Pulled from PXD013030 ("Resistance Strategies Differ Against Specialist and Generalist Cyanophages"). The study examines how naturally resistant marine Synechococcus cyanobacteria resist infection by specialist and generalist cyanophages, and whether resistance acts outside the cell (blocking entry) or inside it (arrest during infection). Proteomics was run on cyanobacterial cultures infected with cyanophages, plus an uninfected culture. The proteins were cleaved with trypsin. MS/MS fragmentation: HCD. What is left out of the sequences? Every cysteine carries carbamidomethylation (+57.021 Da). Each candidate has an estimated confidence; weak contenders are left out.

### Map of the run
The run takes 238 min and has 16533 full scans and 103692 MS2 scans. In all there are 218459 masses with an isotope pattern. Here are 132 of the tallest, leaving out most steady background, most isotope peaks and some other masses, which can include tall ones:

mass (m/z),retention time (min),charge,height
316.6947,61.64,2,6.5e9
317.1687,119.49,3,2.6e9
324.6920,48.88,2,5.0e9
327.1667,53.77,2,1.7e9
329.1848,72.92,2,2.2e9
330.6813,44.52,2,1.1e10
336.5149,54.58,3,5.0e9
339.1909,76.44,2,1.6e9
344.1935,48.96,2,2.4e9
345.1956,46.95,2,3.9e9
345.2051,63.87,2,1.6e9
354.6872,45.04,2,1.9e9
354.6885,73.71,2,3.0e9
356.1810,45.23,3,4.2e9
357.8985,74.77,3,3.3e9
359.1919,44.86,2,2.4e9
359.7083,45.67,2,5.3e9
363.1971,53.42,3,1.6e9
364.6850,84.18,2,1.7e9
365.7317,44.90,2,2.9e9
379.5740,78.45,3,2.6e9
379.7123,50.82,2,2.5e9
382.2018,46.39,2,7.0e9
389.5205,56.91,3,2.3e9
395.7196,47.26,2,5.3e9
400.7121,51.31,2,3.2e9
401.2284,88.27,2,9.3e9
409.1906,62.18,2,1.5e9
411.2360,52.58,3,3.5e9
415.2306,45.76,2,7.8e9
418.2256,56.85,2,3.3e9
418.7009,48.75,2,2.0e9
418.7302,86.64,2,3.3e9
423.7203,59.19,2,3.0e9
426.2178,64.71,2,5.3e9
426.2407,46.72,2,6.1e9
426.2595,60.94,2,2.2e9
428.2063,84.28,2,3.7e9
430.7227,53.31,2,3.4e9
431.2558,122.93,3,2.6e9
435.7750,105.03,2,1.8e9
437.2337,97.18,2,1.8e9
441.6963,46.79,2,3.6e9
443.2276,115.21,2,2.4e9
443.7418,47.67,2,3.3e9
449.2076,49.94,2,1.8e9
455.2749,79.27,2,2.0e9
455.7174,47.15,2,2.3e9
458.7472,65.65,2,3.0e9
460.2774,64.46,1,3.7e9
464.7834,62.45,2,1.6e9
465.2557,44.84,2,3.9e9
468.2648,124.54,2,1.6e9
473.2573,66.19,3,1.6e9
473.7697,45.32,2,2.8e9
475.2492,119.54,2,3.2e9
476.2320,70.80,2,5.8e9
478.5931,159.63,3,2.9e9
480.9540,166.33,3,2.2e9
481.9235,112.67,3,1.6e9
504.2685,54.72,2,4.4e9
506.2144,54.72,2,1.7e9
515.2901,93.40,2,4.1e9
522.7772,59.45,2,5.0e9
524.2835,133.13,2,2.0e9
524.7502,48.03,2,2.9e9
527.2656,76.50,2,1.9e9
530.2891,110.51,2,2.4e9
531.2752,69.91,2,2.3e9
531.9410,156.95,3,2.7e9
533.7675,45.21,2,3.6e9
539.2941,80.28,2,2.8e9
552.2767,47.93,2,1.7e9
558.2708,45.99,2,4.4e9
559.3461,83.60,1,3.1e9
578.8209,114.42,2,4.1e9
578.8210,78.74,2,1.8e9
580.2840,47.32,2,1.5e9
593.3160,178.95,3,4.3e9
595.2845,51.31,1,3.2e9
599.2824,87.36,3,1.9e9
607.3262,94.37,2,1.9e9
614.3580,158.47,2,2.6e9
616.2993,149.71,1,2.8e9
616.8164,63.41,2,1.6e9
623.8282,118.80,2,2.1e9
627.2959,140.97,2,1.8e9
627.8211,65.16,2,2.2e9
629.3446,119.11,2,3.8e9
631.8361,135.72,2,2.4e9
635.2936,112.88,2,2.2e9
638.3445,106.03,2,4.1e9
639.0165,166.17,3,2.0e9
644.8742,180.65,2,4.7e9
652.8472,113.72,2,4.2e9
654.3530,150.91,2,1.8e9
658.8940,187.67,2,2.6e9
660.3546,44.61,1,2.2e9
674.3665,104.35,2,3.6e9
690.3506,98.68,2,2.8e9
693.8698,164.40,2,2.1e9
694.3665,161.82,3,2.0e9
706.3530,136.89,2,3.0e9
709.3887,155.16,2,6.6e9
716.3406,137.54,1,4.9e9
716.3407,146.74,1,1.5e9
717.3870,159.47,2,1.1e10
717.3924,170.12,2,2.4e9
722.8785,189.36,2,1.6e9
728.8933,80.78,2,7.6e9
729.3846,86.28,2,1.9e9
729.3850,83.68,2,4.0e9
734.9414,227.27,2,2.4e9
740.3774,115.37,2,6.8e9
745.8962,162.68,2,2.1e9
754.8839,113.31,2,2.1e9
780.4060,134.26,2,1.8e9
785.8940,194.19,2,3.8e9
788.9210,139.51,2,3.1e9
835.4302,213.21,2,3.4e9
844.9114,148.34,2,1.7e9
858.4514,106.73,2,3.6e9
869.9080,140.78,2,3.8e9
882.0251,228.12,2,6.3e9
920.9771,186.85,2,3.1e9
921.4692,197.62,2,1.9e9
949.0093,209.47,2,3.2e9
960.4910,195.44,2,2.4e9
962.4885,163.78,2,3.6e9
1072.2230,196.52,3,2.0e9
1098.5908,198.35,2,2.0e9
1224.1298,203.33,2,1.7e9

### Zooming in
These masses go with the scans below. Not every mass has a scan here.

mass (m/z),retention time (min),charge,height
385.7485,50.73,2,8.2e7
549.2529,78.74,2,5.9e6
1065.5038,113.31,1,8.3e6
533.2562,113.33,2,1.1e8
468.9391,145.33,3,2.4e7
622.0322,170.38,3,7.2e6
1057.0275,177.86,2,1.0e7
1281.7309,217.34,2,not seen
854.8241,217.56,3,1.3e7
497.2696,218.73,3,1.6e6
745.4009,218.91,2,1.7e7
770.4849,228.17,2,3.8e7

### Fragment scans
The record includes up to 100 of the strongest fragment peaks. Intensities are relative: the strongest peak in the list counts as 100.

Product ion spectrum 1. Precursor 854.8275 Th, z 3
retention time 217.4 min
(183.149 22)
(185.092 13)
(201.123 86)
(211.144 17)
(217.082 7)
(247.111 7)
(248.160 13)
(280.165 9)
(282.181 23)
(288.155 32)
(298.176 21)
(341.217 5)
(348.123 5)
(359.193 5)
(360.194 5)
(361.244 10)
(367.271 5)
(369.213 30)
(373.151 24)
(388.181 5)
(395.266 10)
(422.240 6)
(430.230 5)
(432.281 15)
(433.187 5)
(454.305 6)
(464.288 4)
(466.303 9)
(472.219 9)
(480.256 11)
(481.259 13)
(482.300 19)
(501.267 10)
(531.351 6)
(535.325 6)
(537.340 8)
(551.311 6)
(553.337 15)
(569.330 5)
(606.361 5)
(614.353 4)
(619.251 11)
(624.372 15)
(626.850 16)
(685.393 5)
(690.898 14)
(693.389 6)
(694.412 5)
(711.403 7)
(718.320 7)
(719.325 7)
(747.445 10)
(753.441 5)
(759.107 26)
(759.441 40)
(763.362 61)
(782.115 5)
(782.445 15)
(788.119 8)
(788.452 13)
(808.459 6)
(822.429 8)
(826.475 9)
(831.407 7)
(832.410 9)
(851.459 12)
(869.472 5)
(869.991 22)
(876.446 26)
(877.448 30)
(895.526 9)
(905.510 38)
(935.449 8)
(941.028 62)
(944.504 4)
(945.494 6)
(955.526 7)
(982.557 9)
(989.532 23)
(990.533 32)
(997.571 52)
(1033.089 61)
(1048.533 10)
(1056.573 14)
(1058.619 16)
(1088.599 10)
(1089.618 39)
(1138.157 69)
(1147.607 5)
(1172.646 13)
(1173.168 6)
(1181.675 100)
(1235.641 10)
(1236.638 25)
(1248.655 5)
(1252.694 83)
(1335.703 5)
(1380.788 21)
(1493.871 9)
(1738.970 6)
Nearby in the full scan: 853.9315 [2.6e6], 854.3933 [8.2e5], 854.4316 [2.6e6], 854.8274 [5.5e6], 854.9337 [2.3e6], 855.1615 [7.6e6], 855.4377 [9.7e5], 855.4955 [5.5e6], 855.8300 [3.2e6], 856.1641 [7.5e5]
Suggested sequence: TVSPLALAASSAIKPVTFNYVALTK
Confidence: 0.99
Fragment matches: internal PL-CO (183.149), internal SP (185.092), b_2 (201.123), internal PL (211.144), y_2 (248.160), internal SPL-H2O (280.165), internal PLA (282.181), b_3 (288.155), internal SPL (298.176), internal SSAI (359.193), y_3 (361.244), internal SPLA (369.213), internal PLAL (395.266), y_4 (432.281), internal PLALA (466.303), y_5 (531.351), internal PLALAA (537.340), b_6 (569.330), y_11++ (626.850), y_12++ (690.898), y_6 (694.412), y_13++ (747.445), y_22+++ (759.107), y_22+++ M+1 (759.441), y_23+++ (788.119), y_23+++ M+1 (788.452), y_7 (808.459), y_15++ (826.475), y_16++ (869.991), y_17++ (905.510), y_18++ (941.028), y_8 (955.526), y_19++ (997.571), y_20++ (1033.089), y_9 (1056.573), y_22++ (1138.157), y_23-NH3++ (1173.168), y_23++ (1181.675), y_11 (1252.694), y_12 (1380.788), y_13 (1493.871), y_16 (1738.970)

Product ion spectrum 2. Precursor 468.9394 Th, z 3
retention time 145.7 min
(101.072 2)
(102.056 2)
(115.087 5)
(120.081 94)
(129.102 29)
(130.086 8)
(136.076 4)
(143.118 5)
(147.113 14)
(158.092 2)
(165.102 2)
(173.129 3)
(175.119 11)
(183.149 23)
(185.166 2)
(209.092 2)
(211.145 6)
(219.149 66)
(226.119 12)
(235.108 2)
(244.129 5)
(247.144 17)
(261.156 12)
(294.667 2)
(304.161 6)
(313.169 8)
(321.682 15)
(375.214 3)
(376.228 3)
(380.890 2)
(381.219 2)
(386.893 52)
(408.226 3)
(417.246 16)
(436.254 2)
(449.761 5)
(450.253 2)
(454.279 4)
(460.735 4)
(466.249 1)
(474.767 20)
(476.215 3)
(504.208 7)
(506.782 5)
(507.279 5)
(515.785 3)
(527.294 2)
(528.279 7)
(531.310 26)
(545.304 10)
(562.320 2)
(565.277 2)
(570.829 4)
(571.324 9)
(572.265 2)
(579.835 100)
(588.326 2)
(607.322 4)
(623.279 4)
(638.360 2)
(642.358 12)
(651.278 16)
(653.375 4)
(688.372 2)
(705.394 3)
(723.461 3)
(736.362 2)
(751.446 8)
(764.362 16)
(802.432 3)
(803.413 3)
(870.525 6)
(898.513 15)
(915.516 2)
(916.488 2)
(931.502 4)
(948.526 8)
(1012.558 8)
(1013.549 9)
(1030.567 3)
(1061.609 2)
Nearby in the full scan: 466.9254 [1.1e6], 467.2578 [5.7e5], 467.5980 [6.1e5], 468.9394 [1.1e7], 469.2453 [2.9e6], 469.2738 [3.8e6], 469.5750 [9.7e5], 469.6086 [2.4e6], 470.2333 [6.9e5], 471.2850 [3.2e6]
Suggested sequence: VFPISRPSLFNK
Confidence: 0.99
Fragment matches: imm(F) (120.081), y_1-H2O (129.102), y_1-NH3 (130.086), y_1 (147.113), internal PI-CO (183.149), internal PI (211.145), a_2 (219.149), y_2-NH3 (244.129), b_2 (247.144), y_2 (261.156), y_10+++ (386.893), y_3 (408.226), internal PISR (454.279), y_8-NH3++ (466.249), y_8++ (474.767), y_9++ (531.310), y_10-H2O++ (570.829), y_10-NH3++ (571.324), y_10++ (579.835), internal PISRPS (638.360), y_11++ (653.375), y_6-NH3 (688.372), y_6 (705.394), y_8-NH3 (931.502), y_8 (948.526), y_9 (1061.609)

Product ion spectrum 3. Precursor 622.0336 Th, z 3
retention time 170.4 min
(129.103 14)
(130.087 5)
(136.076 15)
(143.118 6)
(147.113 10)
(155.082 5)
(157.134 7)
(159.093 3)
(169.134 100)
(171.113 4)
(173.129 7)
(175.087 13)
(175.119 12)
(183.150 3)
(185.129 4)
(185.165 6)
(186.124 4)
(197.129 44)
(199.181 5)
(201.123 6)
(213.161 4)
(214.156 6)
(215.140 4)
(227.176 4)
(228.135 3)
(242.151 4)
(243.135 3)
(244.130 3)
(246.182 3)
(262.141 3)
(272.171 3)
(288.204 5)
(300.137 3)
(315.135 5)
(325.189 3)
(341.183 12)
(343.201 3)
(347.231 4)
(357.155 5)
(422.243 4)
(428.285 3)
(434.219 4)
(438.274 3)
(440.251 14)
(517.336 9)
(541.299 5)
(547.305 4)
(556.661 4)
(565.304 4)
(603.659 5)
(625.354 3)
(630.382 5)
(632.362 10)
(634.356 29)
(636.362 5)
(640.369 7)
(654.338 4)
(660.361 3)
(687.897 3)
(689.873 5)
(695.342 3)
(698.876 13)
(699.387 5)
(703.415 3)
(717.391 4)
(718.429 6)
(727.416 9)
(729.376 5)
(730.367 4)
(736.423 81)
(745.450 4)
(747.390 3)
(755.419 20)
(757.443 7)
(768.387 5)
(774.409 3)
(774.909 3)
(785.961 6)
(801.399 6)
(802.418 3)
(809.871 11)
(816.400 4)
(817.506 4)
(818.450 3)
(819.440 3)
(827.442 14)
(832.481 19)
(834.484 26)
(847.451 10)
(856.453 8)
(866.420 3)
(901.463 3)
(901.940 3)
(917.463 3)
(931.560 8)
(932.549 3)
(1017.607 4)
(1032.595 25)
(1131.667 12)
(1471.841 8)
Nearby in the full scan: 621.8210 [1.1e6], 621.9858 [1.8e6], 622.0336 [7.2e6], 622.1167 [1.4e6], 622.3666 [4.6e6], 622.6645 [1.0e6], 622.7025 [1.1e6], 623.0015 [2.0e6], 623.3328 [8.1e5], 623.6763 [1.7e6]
Suggested sequence: PVPVPDKVTVSLDGLTVK
Confidence: 0.98
Fragment matches: y_1-H2O (129.103), y_1-NH3 (130.087), internal GL-CO (143.118), y_1 (147.113), a_2 (169.134), internal GL (171.113), internal VT-CO (173.129), b_2 (197.129), internal VT (201.123), internal LT (215.140), internal DK (244.130), y_2 (246.182), internal PDK (341.183), internal DKV (343.201), y_3 (347.231), internal KVTV (428.285), internal VPDK (440.251), y_5 (517.336), internal PDKVT (541.299), y_16+++ (556.661), y_12++ (630.382), y_6 (632.362), internal PDKVTV (640.369), y_13++ (687.897), y_14-H2O++ (727.416), y_14++ (736.423), y_7 (745.450), y_15++ (785.961), y_16++ (834.484), y_9 (931.560), prec++ (932.549), y_11 (1131.667), y_14 (1471.841)

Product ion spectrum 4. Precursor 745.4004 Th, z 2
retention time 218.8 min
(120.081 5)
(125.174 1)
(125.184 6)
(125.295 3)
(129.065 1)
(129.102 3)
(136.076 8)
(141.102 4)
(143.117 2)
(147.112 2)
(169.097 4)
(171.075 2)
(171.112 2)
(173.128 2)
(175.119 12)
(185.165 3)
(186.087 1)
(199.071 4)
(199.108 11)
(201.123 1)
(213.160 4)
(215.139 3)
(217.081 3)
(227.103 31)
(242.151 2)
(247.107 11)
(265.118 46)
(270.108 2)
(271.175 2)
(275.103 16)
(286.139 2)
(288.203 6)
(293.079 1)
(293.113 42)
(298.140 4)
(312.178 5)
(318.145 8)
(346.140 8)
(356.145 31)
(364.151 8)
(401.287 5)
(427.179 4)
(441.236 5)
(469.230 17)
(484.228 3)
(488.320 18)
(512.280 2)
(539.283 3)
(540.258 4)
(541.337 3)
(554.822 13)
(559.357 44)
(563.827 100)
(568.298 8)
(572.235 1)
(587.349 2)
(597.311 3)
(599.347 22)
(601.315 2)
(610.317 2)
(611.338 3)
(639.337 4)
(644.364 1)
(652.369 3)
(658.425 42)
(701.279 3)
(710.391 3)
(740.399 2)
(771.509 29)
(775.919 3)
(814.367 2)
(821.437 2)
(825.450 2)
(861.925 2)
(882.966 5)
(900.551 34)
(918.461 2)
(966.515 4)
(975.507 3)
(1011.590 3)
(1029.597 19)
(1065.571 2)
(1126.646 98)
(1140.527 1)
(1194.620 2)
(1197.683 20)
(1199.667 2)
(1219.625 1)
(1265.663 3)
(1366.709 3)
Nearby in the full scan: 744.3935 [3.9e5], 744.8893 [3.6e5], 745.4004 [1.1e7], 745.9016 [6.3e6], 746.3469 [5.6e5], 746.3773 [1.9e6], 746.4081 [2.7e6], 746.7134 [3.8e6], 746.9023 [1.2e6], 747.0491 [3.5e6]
Suggested sequence: EYAPEELVASIIR
Confidence: 0.99
Fragment matches: imm(Y) (136.076), internal AP-CO (141.102), internal VA-CO (143.117), internal AP (169.097), internal VA (171.112), internal SI-CO (173.128), y_1 (175.119), internal LV-CO (185.165), internal PE-CO (199.108), internal SI (201.123), internal LV (213.160), internal PE (227.103), a_2 (265.118), y_2-NH3 (271.175), b_2-H2O (275.103), y_2 (288.203), b_2 (293.113), internal APE (298.140), b_3-H2O (346.140), internal PEE (356.145), b_3 (364.151), y_3 (401.287), internal APEE (427.179), internal PEEL (469.230), y_4 (488.320), y_10-H2O++ (554.822), y_5 (559.357), y_10++ (563.827), internal PEELV (568.298), b_5-H2O (572.235), y_11++ (599.347), internal PEELVA (639.337), y_6 (658.425), b_6-H2O (701.279), y_7 (771.509), b_7-H2O (814.367), y_8 (900.551), y_9-H2O (1011.590), y_9 (1029.597), y_10 (1126.646), y_11 (1197.683)

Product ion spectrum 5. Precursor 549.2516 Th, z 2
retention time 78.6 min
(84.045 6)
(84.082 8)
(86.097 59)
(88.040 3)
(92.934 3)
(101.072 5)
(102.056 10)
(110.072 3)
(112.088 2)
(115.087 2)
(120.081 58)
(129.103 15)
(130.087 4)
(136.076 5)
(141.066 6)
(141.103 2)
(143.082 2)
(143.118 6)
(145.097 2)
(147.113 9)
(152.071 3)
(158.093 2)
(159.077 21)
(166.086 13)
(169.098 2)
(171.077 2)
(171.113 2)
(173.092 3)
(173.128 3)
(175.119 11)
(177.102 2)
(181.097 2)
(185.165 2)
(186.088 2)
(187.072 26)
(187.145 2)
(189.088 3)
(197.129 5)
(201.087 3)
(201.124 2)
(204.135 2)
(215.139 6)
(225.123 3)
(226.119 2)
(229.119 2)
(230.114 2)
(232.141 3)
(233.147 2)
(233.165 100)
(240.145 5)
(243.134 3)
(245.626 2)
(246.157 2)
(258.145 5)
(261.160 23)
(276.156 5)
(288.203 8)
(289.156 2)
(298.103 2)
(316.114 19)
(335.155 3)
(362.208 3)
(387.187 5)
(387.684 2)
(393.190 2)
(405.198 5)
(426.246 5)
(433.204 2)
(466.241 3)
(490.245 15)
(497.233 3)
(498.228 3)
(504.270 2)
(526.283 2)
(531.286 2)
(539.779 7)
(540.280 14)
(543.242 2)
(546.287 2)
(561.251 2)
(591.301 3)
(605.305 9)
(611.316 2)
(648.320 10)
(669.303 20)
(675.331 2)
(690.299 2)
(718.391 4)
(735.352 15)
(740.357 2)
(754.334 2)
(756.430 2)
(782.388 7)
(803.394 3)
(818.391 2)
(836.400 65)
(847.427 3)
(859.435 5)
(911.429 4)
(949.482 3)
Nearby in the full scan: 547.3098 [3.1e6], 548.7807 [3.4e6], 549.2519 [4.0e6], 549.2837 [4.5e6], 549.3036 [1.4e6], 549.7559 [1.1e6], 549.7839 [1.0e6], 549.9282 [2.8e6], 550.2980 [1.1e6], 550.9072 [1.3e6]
Suggested sequence: no confident match

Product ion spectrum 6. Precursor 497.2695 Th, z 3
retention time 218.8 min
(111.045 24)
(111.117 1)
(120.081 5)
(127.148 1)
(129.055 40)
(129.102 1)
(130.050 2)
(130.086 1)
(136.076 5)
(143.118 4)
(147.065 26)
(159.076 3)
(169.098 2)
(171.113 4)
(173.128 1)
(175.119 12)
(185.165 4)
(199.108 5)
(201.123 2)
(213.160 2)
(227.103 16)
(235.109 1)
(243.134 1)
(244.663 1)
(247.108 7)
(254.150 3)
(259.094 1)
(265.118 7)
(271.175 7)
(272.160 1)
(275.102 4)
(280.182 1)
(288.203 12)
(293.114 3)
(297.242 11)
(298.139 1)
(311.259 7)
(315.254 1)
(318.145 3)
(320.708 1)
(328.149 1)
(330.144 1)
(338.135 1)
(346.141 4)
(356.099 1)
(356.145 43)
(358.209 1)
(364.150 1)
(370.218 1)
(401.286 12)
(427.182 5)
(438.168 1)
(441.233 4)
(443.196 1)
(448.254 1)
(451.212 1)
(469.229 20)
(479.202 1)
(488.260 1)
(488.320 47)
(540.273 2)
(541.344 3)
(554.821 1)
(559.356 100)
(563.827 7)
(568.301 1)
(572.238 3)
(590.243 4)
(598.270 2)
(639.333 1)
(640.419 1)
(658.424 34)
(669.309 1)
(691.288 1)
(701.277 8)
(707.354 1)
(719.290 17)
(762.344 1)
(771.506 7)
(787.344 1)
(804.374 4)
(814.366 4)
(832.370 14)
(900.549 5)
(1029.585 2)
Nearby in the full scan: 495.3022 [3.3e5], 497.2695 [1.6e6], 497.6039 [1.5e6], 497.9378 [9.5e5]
The same neutral mass as scan 4, in a different charge state and at about the same time. Recurring here: scan 4's y_3, y_4, y_5, y_6, y_7, y_8, y_9 and y_10++.
Suggested sequence: EYAPEELVASIIR
Confidence: 0.99
Fragment matches: imm(Y) (136.076), internal VA-CO (143.118), internal AS (159.076), internal AP (169.098), internal VA (171.113), internal SI-CO (173.128), y_1 (175.119), internal LV-CO (185.165), internal PE-CO (199.108), internal SI (201.123), internal LV (213.160), internal PE (227.103), internal YA (235.109), internal EL (243.134), y_4++ (244.663), internal ASI-H2O (254.150), internal EE (259.094), a_2 (265.118), y_2-NH3 (271.175), internal ASI (272.160), b_2-H2O (275.102), y_5++ (280.182), y_2 (288.203), b_2 (293.114), internal APE (298.139), y_6-H2O++ (320.708), internal PEE-H2O (338.135), b_3-H2O (346.141), internal PEE (356.145), b_3 (364.150), y_3 (401.286), internal APEE (427.182), b_4-H2O (443.196), internal PEEL (469.229), y_4 (488.320), y_5-H2O (541.344), y_10-H2O++ (554.821), y_5 (559.356), y_10++ (563.827), internal PEELV (568.301), b_5-H2O (572.238), b_5 (590.243), internal PEELVA (639.333), y_6-H2O (640.419), y_6 (658.424), b_6-H2O (701.277), b_6 (719.290), y_7 (771.506), a_7 (804.374), b_7-H2O (814.366), b_7 (832.370), y_8 (900.549), y_9 (1029.585)

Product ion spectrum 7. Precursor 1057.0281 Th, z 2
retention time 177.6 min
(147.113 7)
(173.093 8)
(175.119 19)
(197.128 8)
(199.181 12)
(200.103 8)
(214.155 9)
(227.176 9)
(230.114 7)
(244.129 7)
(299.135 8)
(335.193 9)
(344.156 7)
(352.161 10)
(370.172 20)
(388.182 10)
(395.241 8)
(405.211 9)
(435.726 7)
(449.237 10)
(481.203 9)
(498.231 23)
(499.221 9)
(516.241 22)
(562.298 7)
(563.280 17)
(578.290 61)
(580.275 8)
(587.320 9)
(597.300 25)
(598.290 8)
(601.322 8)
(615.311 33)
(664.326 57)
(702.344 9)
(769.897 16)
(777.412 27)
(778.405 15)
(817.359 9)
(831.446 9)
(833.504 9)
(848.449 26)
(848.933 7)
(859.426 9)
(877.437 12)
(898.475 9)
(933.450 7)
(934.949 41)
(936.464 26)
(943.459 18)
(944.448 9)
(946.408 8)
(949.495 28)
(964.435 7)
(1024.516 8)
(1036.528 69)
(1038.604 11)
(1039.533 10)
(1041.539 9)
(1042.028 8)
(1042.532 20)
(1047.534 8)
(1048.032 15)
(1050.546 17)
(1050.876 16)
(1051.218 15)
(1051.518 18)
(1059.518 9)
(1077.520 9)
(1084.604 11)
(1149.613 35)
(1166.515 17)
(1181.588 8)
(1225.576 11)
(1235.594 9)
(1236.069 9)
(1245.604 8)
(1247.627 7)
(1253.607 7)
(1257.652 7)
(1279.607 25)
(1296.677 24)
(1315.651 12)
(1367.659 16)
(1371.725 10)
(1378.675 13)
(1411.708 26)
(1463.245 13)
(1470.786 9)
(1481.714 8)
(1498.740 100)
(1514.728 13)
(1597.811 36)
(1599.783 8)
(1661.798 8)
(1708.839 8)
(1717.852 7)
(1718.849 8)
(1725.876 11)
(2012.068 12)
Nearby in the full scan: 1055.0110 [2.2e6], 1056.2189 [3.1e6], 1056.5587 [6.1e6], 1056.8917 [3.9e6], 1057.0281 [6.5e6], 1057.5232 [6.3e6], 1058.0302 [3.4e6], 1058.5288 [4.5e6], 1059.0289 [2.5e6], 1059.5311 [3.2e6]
Suggested sequence: TAGSAQVSDFLSTAITNNSTK
Confidence: 0.99
Fragment matches: y_1 (147.113), b_2 (173.093), internal AQ (200.103), b_3 (230.114), b_4-H2O (299.135), y_3 (335.193), internal GSAQ (344.156), b_5-H2O (370.172), b_5 (388.182), y_4 (449.237), b_6-H2O (498.231), b_6-NH3 (499.221), b_6 (516.241), y_5 (563.280), b_7-H2O (597.300), b_7 (615.311), y_6 (664.326), b_8 (702.344), y_7 (777.412), y_8 (848.449), y_9 (949.495), b_10 (964.435), y_10 (1036.528), b_11-H2O (1059.518), b_11 (1077.520), y_11 (1149.613), y_12 (1296.677), y_13 (1411.708), y_14-NH3 (1481.714), y_14 (1498.740), y_15 (1597.811), y_16-NH3 (1708.839), y_16 (1725.876)
Probably mixed in: GGQPLFFGEGTYANLSQTAR (2+), giving y_1 (175.119), y_5 (562.298), b_9 (933.450), y_11 (1181.588), y_13 (1367.659), y_14 (1514.728), y_15 (1661.798)

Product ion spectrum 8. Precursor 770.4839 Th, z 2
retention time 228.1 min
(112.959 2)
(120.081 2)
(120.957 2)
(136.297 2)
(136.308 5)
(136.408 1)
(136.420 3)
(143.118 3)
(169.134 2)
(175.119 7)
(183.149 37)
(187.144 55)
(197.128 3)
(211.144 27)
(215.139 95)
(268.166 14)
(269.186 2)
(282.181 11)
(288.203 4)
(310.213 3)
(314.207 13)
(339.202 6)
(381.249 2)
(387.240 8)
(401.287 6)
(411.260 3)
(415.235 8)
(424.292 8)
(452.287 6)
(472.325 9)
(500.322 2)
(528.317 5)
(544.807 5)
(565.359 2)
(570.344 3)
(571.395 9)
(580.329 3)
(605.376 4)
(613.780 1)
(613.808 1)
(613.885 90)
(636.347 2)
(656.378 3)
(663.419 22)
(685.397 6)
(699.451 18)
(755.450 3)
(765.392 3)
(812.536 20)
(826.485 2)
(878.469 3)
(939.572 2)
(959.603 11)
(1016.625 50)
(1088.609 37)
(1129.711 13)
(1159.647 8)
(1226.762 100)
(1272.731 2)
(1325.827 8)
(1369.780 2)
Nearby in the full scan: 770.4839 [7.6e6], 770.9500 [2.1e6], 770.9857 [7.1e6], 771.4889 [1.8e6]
Suggested sequence: TIVPLGFLQVALLR
Confidence: 0.99
Fragment matches: imm(F) (120.081), y_1 (175.119), internal PL-CO (183.149), a_2 (187.144), b_2-H2O (197.128), internal PL (211.144), b_2 (215.139), y_2 (288.203), internal IVP (310.213), b_3 (314.207), y_3 (401.287), b_4 (411.260), internal PLGF (415.235), y_4 (472.325), internal PLGFL (528.317), y_10++ (565.359), y_5 (571.395), y_11-NH3++ (605.376), y_11++ (613.885), internal PLGFLQ (656.378), y_12++ (663.419), y_6 (699.451), y_7 (812.536), y_8 (959.603), y_9 (1016.625), y_10 (1129.711), y_11 (1226.762), y_12 (1325.827)
Probably mixed in: GLPLAPLLEAVGSFR (2+), giving b_3 (268.166), b_4 (381.249), b_5 (452.287), y_6 (636.347), y_7 (765.392), y_8 (878.469), y_10 (1088.609), y_11 (1159.647), y_12 (1272.731), y_13 (1369.780)

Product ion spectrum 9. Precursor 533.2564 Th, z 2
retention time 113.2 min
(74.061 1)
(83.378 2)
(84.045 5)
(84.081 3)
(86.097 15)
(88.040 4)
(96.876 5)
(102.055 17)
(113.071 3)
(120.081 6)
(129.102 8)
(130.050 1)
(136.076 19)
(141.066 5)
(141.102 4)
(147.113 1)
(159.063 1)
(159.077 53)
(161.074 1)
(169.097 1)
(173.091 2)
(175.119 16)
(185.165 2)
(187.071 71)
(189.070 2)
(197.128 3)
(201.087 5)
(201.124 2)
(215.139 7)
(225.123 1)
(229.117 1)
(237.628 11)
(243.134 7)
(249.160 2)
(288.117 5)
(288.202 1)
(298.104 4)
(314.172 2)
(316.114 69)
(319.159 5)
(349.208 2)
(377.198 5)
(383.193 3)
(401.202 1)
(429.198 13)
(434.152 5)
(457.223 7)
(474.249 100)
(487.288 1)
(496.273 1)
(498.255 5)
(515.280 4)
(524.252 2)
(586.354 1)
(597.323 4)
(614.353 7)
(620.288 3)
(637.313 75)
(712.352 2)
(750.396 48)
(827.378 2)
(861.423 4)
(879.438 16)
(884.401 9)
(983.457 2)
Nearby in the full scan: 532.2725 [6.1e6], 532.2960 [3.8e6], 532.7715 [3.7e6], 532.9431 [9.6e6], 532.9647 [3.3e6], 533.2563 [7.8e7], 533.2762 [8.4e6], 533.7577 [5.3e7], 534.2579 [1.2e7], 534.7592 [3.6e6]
Suggested sequence: DAELYPAMR
Confidence: 0.99
Fragment matches: imm(E-H2O) (84.045), imm(L/I) (86.097), a_1 (88.040), imm(E) (102.055), imm(Y) (136.076), internal PA-CO (141.102), a_2 (159.077), internal PA (169.097), internal AE-CO (173.091), y_1 (175.119), b_2 (187.071), internal AE (201.087), internal EL-CO (215.139), internal EL-H2O (225.123), y_4-NH3++ (229.117), y_4++ (237.628), internal EL (243.134), a_3 (288.117), b_3-H2O (298.104), internal AEL (314.172), b_3 (316.114), y_5++ (319.159), y_3 (377.198), a_4 (401.202), b_4 (429.198), y_4-NH3 (457.223), y_4 (474.249), prec-H2O++ (524.252), y_5-NH3 (620.288), y_5 (637.313), y_6 (750.396), y_7-H2O (861.423), y_7 (879.438)

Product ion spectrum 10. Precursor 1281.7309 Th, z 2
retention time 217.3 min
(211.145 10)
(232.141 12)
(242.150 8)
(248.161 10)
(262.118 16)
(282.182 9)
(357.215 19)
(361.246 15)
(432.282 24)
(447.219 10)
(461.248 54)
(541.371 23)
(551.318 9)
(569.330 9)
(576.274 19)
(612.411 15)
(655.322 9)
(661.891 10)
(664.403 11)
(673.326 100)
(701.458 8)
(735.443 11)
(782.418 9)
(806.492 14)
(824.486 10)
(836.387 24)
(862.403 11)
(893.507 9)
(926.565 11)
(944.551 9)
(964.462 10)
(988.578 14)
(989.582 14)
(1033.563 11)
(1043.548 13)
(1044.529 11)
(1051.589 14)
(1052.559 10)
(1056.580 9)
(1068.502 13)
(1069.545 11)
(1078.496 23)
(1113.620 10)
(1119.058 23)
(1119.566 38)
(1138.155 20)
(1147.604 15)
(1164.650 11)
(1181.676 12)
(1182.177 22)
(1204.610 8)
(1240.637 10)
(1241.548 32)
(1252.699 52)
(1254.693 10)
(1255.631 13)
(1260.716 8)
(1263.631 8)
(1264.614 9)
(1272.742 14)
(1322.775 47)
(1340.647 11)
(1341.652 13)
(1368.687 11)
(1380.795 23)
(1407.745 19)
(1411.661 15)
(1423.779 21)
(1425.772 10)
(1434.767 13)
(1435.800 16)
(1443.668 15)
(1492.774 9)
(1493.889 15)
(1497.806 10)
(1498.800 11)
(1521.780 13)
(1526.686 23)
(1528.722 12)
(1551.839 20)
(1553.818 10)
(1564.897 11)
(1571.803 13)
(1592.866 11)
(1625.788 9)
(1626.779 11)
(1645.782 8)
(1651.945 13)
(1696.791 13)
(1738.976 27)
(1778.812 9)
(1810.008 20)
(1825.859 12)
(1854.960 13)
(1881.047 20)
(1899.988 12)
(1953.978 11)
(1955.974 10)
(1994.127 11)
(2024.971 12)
The same neutral mass as scan 1, in a different charge state and at about the same time. Recurring here: that scan's y_4, y_9, y_11, y_12, y_13, y_16, y_22++ and y_23++.
Suggested sequence: TVSPLALAASSAIKPVTFNYVALTK
Confidence: 0.99
Fragment matches: y_2 (248.161), internal PLA (282.182), y_3 (361.246), y_4 (432.282), b_6-H2O (551.318), b_6 (569.330), b_7-H2O (664.403), b_8-H2O (735.443), b_9-H2O (806.492), b_9 (824.486), b_10-H2O (893.507), y_19-H2O++ (988.578), b_12-H2O (1051.589), y_9 (1056.580), y_22++ (1138.155), b_13-H2O (1164.650), y_23++ (1181.676), y_23++ M+1 (1182.177), y_11 (1252.699), prec-H2O++ (1272.742), y_12 (1380.795), y_13 (1493.889), y_14 (1564.897), y_15 (1651.945), y_16 (1738.976), y_17 (1810.008), y_18 (1881.047), y_19 (1994.127)

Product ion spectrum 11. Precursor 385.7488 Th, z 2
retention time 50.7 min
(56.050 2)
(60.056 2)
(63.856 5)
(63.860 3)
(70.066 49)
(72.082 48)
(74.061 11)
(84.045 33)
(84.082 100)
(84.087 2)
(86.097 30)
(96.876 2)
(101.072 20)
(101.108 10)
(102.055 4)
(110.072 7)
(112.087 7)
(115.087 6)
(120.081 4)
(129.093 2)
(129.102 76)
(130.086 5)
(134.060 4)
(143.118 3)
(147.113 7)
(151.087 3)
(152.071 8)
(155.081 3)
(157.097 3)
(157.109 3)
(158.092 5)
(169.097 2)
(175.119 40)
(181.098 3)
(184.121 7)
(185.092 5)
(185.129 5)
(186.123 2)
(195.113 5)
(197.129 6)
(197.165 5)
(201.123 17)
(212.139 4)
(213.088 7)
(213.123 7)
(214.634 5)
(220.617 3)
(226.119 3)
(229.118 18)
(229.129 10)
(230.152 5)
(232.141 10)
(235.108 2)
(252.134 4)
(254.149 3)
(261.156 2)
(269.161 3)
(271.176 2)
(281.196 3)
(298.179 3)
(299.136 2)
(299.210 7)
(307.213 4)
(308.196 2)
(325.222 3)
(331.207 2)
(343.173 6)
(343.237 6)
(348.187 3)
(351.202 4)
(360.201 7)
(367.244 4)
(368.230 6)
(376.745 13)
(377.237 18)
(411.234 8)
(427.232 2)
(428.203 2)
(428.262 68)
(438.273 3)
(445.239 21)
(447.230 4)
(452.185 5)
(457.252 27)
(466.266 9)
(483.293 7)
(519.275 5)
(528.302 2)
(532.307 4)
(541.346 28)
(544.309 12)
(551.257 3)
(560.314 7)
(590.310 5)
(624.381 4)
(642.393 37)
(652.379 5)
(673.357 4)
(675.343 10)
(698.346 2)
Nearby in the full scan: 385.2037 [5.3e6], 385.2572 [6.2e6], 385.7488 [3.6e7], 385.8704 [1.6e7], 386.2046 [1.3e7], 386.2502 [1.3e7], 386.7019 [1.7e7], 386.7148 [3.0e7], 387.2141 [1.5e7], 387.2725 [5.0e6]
Suggested sequence: KTIPGVR
Confidence: 0.99
Fragment matches: imm(P) (70.066), imm(V) (72.082), imm(T) (74.061), imm(K-NH3) (84.082), imm(L/I) (86.097), a_1 (101.108), imm(R-NH3) (112.087), y_1-H2O (157.109), y_1-NH3 (158.092), y_1 (175.119), b_2-H2O (212.139), b_2-NH3 (213.123), y_4++ (214.634), b_2 (230.152), internal PGV (254.149), y_5++ (271.176), b_3-H2O (325.222), y_3 (331.207), b_3 (343.237), prec-H2O++ (376.745), prec-NH3++ (377.237), y_4-NH3 (411.234), y_4 (428.262), y_5 (541.346), y_6-H2O (624.381), y_6 (642.393)
Probably mixed in: VEVPSNK (2+), giving y_1 (147.113), b_2 (229.118), y_2 (261.156), y_3 (348.187), y_4 (445.239), y_5 (544.309), y_6 (673.357)

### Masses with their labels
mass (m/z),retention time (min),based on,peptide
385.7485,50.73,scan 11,KTIPGVR
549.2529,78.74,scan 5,no label
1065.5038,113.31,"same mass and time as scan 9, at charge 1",DAELYPAMR
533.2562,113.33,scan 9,DAELYPAMR
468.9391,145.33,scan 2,VFPISRPSLFNK
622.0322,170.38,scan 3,PVPVPDKVTVSLDGLTVK
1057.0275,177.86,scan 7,TAGSAQVSDFLSTAITNNSTK
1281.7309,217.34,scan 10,TVSPLALAASSAIKPVTFNYVALTK
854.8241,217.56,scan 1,TVSPLALAASSAIKPVTFNYVALTK
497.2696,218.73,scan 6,EYAPEELVASIIR
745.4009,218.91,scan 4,EYAPEELVASIIR
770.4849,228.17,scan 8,TIVPLGFLQVALLR